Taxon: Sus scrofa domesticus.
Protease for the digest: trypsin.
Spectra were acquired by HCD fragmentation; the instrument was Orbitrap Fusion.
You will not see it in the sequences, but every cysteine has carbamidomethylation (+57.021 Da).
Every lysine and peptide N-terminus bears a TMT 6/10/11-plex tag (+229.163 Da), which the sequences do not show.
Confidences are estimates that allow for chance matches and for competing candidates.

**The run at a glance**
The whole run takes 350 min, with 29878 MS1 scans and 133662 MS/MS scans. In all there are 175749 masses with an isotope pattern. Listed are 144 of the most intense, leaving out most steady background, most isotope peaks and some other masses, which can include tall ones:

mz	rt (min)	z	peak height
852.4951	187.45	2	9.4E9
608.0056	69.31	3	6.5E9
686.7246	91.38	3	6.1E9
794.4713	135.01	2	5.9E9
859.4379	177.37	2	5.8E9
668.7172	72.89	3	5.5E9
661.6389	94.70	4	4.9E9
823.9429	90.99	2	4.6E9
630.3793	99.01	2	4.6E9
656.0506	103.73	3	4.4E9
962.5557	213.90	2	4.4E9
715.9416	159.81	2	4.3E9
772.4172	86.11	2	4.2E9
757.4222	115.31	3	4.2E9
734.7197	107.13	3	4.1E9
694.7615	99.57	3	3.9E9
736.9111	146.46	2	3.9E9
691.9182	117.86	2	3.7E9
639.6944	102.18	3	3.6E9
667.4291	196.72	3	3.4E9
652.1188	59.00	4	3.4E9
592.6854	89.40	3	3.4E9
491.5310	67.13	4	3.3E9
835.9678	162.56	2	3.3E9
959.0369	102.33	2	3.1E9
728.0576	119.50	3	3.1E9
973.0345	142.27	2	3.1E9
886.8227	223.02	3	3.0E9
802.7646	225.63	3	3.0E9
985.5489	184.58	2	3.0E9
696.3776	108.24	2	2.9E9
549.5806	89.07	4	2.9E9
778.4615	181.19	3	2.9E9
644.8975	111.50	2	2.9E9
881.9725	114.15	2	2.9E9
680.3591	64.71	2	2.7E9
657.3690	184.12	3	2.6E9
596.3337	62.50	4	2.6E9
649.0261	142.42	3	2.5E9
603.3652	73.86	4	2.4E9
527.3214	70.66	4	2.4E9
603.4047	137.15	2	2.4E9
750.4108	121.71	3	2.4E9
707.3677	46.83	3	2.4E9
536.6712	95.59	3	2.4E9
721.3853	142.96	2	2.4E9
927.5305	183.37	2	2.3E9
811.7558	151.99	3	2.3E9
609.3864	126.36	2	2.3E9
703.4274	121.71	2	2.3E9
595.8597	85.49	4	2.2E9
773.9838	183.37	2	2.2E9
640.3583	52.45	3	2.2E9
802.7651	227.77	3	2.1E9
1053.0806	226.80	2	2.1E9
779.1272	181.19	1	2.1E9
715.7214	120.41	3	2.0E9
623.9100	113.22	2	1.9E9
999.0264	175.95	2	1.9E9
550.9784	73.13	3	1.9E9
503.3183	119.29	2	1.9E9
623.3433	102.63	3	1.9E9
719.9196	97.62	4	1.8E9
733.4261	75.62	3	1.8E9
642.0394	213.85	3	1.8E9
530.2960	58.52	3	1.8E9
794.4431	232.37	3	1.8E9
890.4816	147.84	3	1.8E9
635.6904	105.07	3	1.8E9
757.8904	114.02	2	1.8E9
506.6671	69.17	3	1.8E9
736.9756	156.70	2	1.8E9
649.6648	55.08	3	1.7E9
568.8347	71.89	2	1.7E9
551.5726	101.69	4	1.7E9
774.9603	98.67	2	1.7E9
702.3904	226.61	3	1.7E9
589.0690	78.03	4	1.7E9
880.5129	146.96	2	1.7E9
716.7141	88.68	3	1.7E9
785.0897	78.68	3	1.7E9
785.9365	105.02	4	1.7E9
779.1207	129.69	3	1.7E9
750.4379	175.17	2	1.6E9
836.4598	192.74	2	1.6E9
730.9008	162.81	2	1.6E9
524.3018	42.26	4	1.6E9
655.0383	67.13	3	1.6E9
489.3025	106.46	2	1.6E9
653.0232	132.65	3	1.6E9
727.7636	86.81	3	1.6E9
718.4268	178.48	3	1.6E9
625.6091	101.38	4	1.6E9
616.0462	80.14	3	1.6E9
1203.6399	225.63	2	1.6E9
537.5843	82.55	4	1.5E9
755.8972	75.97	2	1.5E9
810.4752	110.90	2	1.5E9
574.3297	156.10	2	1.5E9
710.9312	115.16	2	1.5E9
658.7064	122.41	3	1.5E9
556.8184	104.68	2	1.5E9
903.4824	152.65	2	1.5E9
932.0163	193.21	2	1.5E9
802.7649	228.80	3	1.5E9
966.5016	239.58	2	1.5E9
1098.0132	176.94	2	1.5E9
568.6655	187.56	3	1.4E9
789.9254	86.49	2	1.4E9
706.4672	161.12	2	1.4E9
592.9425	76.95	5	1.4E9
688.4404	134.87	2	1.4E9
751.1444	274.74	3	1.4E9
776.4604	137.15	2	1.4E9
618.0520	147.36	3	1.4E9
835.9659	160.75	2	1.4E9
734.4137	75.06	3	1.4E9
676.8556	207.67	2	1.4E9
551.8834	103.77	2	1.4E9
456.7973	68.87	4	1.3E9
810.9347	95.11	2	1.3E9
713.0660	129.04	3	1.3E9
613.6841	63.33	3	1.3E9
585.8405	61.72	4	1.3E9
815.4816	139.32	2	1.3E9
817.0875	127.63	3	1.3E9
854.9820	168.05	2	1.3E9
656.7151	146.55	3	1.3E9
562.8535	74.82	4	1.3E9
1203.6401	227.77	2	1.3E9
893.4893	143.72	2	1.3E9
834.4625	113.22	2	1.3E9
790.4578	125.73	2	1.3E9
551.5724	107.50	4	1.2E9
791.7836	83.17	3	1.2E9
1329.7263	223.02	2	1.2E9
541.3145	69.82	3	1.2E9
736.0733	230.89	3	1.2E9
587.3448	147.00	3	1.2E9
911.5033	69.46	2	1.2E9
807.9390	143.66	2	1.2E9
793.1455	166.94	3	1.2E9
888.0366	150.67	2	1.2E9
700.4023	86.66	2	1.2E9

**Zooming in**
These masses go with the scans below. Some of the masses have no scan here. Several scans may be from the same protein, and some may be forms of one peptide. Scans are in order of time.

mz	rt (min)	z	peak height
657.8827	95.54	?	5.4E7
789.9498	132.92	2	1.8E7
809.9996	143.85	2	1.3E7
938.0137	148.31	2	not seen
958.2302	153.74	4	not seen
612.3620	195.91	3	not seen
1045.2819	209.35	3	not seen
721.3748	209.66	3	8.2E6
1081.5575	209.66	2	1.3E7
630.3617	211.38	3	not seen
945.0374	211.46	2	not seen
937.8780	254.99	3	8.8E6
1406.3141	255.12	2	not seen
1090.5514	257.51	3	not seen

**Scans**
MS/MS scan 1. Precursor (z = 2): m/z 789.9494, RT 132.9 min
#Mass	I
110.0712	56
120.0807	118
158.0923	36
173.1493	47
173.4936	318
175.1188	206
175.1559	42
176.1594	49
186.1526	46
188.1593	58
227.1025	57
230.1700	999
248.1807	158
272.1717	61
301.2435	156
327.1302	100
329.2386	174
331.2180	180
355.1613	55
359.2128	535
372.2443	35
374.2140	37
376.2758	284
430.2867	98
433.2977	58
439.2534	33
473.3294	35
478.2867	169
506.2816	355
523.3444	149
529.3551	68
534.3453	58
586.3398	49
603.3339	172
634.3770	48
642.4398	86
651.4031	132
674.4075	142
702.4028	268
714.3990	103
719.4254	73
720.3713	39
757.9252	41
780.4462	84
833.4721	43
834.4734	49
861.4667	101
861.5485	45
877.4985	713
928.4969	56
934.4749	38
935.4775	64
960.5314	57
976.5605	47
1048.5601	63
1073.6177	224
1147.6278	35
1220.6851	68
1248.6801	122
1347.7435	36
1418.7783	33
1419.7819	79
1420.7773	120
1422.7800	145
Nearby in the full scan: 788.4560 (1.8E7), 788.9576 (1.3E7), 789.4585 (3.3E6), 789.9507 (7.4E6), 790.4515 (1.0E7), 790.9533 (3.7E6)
Best candidate: EFPVPEQFK, very high
From: Adenylyl cyclase-associated protein (CAP1, A0A0B8S0B1)
Assignments: intact tag = 230.1700 | y5 = 877.4985 | b1 = 359.2128 | b2 = 506.2816 | y1 = 376.2758 | b4 = 702.4028 | y7 = 1073.6177 | a1 = 331.2180 | b3 = 603.3339 | a2 = 478.2867 | y2 = 523.3444 | a4 = 674.4075 | y3 = 651.4031 | imm F = 120.0807 | y4 = 780.4462 | y8 = 1220.6851 | int(PE) = 227.1025 | b6 = 928.4969 | int(PEQ) = 355.1613 | y3-17 = 634.3770 | y6 = 976.5605 | y5^2 = 439.2534
Looks chimeric with: AAVDAGFVPNDMQVGQTGK (3+, m/z 788.42): b2 = 372.2443 | y2 = 433.2977 | y3 = 534.3453 | b4 = 586.3398 | b6 = 714.3990 | y5 = 719.4254 | b7 = 861.4667 | b8 = 960.5314

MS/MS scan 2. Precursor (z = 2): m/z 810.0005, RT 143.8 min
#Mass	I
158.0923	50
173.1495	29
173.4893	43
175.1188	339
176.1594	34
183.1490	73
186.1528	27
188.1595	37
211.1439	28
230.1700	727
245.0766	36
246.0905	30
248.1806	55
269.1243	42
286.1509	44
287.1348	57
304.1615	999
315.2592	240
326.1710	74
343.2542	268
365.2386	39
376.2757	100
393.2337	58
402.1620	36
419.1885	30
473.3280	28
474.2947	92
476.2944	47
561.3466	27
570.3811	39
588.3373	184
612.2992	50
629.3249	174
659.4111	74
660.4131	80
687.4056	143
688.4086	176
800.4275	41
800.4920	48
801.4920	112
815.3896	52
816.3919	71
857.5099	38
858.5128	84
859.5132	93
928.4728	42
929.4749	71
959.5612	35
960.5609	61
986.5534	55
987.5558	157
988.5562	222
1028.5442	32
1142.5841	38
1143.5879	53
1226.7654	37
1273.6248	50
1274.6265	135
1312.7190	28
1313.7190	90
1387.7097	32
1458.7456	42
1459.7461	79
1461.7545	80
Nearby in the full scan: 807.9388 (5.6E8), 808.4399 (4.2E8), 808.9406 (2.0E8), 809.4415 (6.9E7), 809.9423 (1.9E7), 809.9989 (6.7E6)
Best candidate: YPVNSINILK, low
From: T-complex protein 1 subunit alpha (A0A8D1D132), if the peptide is right
Assignments: intact tag = 230.1700 | parent-17^2 = 801.4920 | y1 = 376.2757 | b1 = 393.2337 | a1 = 365.2386 | y9 = 1226.7654

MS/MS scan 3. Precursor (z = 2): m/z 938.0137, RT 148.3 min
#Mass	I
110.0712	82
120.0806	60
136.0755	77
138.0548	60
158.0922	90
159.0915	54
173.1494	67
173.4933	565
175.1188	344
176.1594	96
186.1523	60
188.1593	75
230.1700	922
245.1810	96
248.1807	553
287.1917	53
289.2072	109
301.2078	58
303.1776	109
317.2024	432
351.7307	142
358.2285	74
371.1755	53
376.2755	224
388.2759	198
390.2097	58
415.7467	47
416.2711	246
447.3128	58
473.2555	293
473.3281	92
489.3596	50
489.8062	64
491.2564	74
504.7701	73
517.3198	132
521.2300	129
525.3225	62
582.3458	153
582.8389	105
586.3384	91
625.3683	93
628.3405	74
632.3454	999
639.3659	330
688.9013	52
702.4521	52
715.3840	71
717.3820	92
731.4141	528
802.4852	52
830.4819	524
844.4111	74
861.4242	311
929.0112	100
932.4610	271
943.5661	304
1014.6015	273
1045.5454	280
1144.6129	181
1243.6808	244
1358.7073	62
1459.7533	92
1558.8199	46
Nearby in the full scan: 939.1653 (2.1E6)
Best candidate: SVTDVVIAPLCTSAGR, very high
From: Caveolin-2 (CAV2, Q2QLE2)
Assignments: b4 = 632.3454 | intact tag = 230.1700 | b5 = 731.4141 | b6 = 830.4819 | b1 = 317.2024 | y1 = 175.1188 | y8 = 861.4242 | b7 = 943.5661 | y10 = 1045.5454 | b8 = 1014.6015 | y9 = 932.4610 | b2 = 416.2711 | y12 = 1243.6808 | a2 = 388.2759 | y11 = 1144.6129 | b3 = 517.3198 | a1 = 289.2072 | y3 = 303.1776 | parent-18^2 = 929.0112 | y14 = 1459.7533 | y1-17 = 158.0922 | y5 = 491.2564 | y13 = 1358.7073 | y4 = 390.2097 | int(PLC) = 371.1755 | a6 = 802.4852 | y15 = 1558.8199

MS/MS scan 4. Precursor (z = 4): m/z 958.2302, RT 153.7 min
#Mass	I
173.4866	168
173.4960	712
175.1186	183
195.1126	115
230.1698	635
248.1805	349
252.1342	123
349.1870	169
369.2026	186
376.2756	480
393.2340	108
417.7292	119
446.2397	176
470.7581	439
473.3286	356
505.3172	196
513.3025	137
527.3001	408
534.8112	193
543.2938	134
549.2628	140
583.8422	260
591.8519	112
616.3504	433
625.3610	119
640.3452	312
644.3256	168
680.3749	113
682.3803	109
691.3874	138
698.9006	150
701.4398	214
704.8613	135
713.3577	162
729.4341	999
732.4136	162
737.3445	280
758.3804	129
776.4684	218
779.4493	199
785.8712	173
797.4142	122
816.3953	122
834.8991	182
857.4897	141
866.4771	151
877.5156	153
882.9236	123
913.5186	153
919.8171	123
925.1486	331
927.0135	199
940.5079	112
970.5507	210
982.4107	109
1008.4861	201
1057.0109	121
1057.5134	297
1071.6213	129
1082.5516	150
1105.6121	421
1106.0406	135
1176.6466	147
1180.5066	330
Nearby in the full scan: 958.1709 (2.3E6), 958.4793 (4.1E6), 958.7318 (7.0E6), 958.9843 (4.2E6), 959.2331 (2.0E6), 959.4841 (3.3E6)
Best candidate: ELSGLPSGPSAGSGPPPPPPGPPPPPVPTSSGSDESASR, high
From: Adenylyl cyclase-associated protein (CAP1, A0A0B8S0B1)
Assignments: b5 = 729.4341 | intact tag = 230.1698 | b4 = 616.3504 | y12 = 1180.5066 | y22^2 M+1 = 1057.5134 | y15^2 = 737.3445 | a5 = 701.4398 | y21^2 = 1008.4861 | y1 = 175.1186 | int(PPPPG) = 446.2397 | y16^2 = 785.8712 | int(GPPP) = 349.1870 | b7 = 913.5186 | y5 = 549.2628 | int(PPPPPG) = 543.2938 | int(GPP) = 252.1342 | y18^2 = 882.9236 | y22^2 = 1057.0109 | y10 = 982.4107

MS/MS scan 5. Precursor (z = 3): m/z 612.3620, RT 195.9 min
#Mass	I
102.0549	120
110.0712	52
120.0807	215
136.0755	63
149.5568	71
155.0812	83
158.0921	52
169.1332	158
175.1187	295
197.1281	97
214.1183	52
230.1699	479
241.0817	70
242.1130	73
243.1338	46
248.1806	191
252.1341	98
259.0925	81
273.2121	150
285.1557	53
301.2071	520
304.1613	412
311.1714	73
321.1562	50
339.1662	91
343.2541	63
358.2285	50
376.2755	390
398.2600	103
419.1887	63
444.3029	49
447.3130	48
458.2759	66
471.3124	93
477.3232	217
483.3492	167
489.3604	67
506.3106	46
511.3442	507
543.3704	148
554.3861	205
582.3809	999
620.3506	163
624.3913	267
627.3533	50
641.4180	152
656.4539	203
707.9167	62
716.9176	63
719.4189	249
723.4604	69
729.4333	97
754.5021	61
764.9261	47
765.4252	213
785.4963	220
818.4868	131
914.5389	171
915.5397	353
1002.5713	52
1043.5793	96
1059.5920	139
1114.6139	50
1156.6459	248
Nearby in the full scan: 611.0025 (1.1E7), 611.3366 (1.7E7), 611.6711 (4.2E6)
Best candidate: APLAPPGSPVVNALFR, very high
From: Inositol-3-phosphate synthase 1 (ISYNA1, A0A0B8RVT0)
Assignments: b4 = 582.3809 | b1 = 301.2071 | b3 = 511.3442 | intact tag = 230.1699 | y8 = 915.5397 | y1 = 175.1187 | y6 = 719.4189 | y11 = 1156.6459 | imm F = 120.0807 | a4 = 554.3861 | a3 = 483.3492 | y5 = 620.3506 | int(PV-28) = 169.1332 | a1 = 273.2121 | y10 = 1059.5920 | y7 = 818.4868 | b2 = 398.2600 | int(PPG) = 252.1341 | int(PV) = 197.1281 | int(PPGS) = 339.1662 | int(PG) = 155.0812 | int(PGS) = 242.1130 | y8^2 = 458.2759 | int(VNA) = 285.1557 | y9 = 1002.5713 | y1-17 = 158.0921 | int(VN) = 214.1183 | y12^2 = 627.3533 | y4 = 506.3106

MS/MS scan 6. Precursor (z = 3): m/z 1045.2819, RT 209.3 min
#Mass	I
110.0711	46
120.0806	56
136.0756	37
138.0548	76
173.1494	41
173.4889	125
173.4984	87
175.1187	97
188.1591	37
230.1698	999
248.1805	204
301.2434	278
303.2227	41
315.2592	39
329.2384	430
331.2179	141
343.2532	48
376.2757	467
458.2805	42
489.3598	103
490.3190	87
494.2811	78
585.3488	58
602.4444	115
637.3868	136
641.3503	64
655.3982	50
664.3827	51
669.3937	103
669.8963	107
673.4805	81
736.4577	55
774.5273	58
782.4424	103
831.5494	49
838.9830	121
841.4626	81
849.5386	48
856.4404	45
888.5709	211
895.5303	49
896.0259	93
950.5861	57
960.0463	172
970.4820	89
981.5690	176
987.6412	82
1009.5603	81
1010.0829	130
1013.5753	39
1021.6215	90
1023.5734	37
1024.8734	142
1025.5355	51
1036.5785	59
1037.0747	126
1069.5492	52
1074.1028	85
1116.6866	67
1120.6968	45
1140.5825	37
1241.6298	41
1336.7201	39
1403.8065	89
Best candidate: VPGEAEKPAPELLEVEVGGTALLK, very high
From: Cell surface glycoprotein MUC18 (A0A8D1FWI8)
Assignments: intact tag = 230.1698 | y1 = 376.2757 | b1 = 329.2384 | a1 = 301.2434 | y7 = 888.5709 | b14^2 = 960.0463 | b12^2 = 838.9830 | y3 = 602.4444 | b9^2 M+1 = 669.8963 | y2 = 489.3598 | b11^2 = 782.4424 | b9^2 = 669.3937 | b13^2 M+1 = 896.0259 | b16^2 = 1074.1028 | y8 = 987.6412 | y4 = 673.4805 | int(PGEAEK) = 841.4626 | y9 = 1116.6866 | b7^2 = 585.3488 | y5 = 774.5273 | y11-17^2 = 664.3827 | int(AEKP) = 655.3982 | b13^2 = 895.5303 | y6 = 831.5494

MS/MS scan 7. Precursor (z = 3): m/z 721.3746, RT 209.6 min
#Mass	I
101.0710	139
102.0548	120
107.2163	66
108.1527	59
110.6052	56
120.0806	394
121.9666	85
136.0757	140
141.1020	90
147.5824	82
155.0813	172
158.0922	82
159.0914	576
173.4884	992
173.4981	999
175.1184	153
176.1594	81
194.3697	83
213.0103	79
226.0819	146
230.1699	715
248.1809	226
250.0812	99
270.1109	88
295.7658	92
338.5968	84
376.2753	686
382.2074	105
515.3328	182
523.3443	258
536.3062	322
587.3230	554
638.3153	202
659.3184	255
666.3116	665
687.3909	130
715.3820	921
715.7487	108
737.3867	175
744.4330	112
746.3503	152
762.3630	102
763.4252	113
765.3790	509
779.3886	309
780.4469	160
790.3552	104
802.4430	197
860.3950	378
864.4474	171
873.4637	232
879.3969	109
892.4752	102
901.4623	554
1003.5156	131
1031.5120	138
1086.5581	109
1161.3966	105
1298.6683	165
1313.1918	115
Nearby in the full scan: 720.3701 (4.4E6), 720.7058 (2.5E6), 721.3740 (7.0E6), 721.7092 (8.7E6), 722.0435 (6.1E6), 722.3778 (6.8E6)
Best candidate: FCEVVPGLNDTADNLLR, high
From: Inositol-3-phosphate synthase 1 (ISYNA1, A0A0B8RVT0)
Assignments: intact tag = 230.1699 | b3 = 666.3116 | b4 = 765.3790 | imm F = 120.0806 | a3 = 638.3153 | y7 = 802.4430 | y4 = 515.3328 | a4 = 737.3867 | b5 = 864.4474 | y12 = 1298.6683 | y1 = 175.1184 | y9 = 1031.5120 | imm E = 102.0548 | int(PGLN) = 382.2074 | y1-17 = 158.0922

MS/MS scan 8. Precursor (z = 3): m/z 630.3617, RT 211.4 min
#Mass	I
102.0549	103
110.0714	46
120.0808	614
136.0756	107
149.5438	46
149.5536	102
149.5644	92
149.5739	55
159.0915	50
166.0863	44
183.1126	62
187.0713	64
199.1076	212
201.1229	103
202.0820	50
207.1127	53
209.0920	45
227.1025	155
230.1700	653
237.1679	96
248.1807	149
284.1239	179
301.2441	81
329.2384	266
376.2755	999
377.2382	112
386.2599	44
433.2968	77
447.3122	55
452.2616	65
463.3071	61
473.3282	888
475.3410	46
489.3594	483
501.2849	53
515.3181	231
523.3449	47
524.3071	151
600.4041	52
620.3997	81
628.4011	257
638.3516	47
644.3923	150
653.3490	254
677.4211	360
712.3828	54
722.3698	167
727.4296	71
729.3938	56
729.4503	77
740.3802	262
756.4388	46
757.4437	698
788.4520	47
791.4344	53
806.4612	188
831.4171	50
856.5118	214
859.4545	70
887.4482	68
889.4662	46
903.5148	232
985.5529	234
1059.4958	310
Best candidate: VWLEVEPEGMLK at M+1, very high
From: Cell surface glycoprotein MUC18 (A0A8D1FWI8)
Assignments: y1 = 376.2755 | b4 = 757.4437 | intact tag = 230.1700 | y2 = 489.3594 | y4 = 677.4211 | b1 = 329.2384 | b3 = 628.4011 | b6 = 985.5529 | y6 = 903.5148 | b2 = 515.3181 | b5 = 856.5118 | int(EP-28) = 199.1076 | y5 = 806.4612 | int(PEG) = 284.1239 | int(EP) = 227.1025 | imm E = 102.0549 | a1 = 301.2441 | y3 = 620.3997 | a4 = 729.4503 | y6^2 = 452.2616 | int(EG) = 187.0713 | a3 = 600.4041 | imm W = 159.0915 | y5-18 = 788.4520 | int(EP-18) = 209.0920

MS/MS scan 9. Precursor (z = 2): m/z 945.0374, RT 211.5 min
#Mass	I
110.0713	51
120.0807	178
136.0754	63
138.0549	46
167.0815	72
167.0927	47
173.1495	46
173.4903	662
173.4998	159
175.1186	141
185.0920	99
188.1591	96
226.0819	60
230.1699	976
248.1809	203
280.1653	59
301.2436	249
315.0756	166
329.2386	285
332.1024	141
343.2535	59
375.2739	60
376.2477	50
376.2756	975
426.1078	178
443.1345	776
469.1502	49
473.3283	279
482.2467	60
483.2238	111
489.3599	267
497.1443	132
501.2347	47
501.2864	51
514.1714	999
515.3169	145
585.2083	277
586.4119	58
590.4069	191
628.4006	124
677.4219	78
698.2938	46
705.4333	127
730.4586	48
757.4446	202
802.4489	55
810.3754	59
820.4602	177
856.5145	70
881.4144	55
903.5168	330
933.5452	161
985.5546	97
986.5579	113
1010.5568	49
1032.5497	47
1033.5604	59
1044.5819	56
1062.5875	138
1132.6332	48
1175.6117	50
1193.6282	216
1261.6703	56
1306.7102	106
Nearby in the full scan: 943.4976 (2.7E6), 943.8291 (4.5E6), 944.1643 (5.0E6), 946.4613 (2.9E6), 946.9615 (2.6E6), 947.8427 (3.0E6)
Best candidate: VWLEVEPEGMLK at M+1, very high
From: Cell surface glycoprotein MUC18 (A0A8D1FWI8)
Assignments: intact tag = 230.1699 | y1 = 376.2756 | y6 = 903.5168 | b1 = 329.2386 | y2 = 489.3599 | a1 = 301.2436 | b4 = 757.4446 | b2 = 515.3169 | b3 = 628.4006 | b6 M+1 = 986.5579 | b6 = 985.5546 | y4 = 677.4219 | b5 = 856.5145 | y7 M+1 = 1033.5604 | y7 = 1032.5497

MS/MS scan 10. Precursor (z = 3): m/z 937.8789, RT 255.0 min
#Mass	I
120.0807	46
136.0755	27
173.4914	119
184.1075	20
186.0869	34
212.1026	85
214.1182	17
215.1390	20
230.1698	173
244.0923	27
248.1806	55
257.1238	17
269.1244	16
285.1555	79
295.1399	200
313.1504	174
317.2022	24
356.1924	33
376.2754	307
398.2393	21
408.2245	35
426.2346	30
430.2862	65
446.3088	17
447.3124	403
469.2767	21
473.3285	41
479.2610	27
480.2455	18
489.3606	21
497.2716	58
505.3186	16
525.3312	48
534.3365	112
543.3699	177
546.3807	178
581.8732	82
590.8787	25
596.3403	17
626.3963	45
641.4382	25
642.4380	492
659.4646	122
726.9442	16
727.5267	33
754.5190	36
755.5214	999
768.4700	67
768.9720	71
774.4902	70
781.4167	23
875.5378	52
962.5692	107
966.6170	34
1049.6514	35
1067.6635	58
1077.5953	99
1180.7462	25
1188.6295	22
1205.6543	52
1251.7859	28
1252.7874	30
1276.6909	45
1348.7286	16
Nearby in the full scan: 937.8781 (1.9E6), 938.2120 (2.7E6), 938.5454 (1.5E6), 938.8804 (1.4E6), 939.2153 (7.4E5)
Best candidate: SLLVIPNTLAVNAAQDSTDLVAK, very high
From: T-complex protein 1 subunit alpha (A0A8D1D132)
Assignments: b5 = 755.5214 | b4 = 642.4380 | y2 = 447.3124 | y1 = 376.2754 | int(PNT-18) = 295.1399 | y3 = 546.3807 | b3 = 543.3699 | int(PNT) = 313.1504 | intact tag = 230.1698 | y4 = 659.4646 | y7 = 962.5692 | y8 = 1077.5953 | int(PN) = 212.1026 | int(AVN) = 285.1555 | y5 = 774.4902 | b2 = 430.2862 | b8 = 1067.6635 | int(PNTLA) = 497.2716 | y6 = 875.5378 | y9 = 1205.6543 | y10 = 1276.6909 | b8-18 = 1049.6514 | b7 = 966.6170 | int(NA) = 186.0869 | int(AVNA) = 356.1924 | a5 = 727.5267 | b10 M+1 = 1252.7874 | int(IPNT) = 426.2346 | b10 = 1251.7859 | int(QD) = 244.0923 | b9 = 1180.7462 | b1 = 317.2022 | y9-17 = 1188.6295 | int(LAVN) = 398.2393 | int(TL) = 215.1390 | int(PN-28) = 184.1075 | int(PNTLAV) = 596.3403 | int(VN) = 214.1182 | int(NAA) = 257.1238

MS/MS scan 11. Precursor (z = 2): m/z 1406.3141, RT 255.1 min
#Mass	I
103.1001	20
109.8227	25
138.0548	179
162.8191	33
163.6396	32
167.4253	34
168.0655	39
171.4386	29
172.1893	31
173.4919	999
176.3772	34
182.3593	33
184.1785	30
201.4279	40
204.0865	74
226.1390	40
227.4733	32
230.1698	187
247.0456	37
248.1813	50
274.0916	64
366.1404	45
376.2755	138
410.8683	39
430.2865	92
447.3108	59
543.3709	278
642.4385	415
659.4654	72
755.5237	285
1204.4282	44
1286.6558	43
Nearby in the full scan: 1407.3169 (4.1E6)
The same neutral mass as scan 10, in a different charge state and at about the same time. Recurring here: that scan's b2, b3, b4, b5, y1, y2 and y4.
Best candidate: SLLVIPNTLAVNAAQDSTDLVAK, high
From: T-complex protein 1 subunit alpha (A0A8D1D132)
Assignments: b4 = 642.4385 | b5 = 755.5237 | b3 = 543.3709 | intact tag = 230.1698 | y1 = 376.2755 | b2 = 430.2865 | y4 = 659.4654 | y2 = 447.3108

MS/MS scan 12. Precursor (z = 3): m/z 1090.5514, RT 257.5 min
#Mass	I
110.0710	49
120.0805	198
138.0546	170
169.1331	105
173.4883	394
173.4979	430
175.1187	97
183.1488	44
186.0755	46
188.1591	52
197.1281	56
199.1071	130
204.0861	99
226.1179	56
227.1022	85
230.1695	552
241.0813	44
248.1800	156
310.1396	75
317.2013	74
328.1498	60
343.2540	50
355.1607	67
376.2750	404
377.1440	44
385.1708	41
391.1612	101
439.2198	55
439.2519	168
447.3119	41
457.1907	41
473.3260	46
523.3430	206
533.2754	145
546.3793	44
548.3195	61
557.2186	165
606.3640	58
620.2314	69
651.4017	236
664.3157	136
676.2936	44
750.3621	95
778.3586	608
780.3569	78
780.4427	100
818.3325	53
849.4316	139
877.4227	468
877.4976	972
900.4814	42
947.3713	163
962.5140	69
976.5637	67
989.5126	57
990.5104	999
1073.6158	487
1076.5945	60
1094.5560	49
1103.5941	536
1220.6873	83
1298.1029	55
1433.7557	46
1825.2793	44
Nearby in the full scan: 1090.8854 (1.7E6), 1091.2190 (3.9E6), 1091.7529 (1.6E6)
Compared with scan 1, the neutral mass is about 1690.75 Da heavier. Shared peaks include that scan's y2, y3, y4, y5, y5^2, y6, y7 and y8.
Best candidate: SSEMNVLIPTEGGDFNEFPVPEQFK, very high
From: Adenylyl cyclase-associated protein (CAP1, A0A0B8S0B1)
Assignments: b7 = 990.5104 | y5 = 877.4976 | b5 = 778.3586 | intact tag = 230.1695 | b8 = 1103.5941 | y7 = 1073.6158 | b6 = 877.4227 | y1 = 376.2750 | y3 = 651.4017 | y2 = 523.3430 | imm F = 120.0805 | y5^2 = 439.2519 | int(PTEGGD) = 557.2186 | b3 = 533.2754 | a6 = 849.4316 | b4 = 664.3157 | int(PT) = 199.1071 | int(PV-28) = 169.1331 | int(FNE) = 391.1612 | y4 = 780.4427 | a5 = 750.3621 | int(PE) = 227.1022 | y8 = 1220.6873 | int(PTE-18) = 310.1396 | b1 = 317.2013 | a7 = 962.5140 | y6 = 976.5637 | int(PEQ) = 355.1607 | int(PTE) = 328.1498 | int(PV) = 197.1281 | int(DFN) = 377.1440 | int(PTEG) = 385.1708

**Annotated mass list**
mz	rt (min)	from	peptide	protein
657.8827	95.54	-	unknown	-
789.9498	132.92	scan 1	EFPVPEQFK	CAP1
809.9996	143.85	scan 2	YPVNSINILK (uncertain)	T-complex protein 1 subunit alpha (A0A8D1D132), if the peptide is right
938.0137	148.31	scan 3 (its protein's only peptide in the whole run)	SVTDVVIAPLCTSAGR	CAV2 (rests on one peptide)
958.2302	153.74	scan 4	ELSGLPSGPSAGSGPPPPPPGPPPPPVPTSSGSDESASR	CAP1
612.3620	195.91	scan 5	APLAPPGSPVVNALFR	ISYNA1
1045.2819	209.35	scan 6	VPGEAEKPAPELLEVEVGGTALLK	Cell surface glycoprotein MUC18 (A0A8D1FWI8)
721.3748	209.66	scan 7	FCEVVPGLNDTADNLLR	ISYNA1
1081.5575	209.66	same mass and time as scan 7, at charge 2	FCEVVPGLNDTADNLLR	ISYNA1
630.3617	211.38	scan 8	VWLEVEPEGMLK at M+1	Cell surface glycoprotein MUC18 (A0A8D1FWI8)
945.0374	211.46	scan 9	VWLEVEPEGMLK at M+1	Cell surface glycoprotein MUC18 (A0A8D1FWI8)
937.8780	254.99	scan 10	SLLVIPNTLAVNAAQDSTDLVAK	T-complex protein 1 subunit alpha (A0A8D1D132)
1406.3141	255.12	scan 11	SLLVIPNTLAVNAAQDSTDLVAK	T-complex protein 1 subunit alpha (A0A8D1D132)
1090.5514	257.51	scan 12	SSEMNVLIPTEGGDFNEFPVPEQFK	CAP1

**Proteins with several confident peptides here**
- Scans 1, 4 and 12: 3 peptides of Adenylyl cyclase-associated protein (CAP1, A0A0B8S0B1). These scans cover residues 216-254 and 434-458 of its 475 residues.
- Scans 5 and 7: 2 peptides of Inositol-3-phosphate synthase 1 (ISYNA1, A0A0B8RVT0). These scans cover residues 234-250 and 466-481 of its 556 residues.
- Scans 6, 8 and 9: 2 peptides of Cell surface glycoprotein MUC18 (A0A8D1FWI8). These scans cover residues 24-47 and 252-263 of its 638 residues.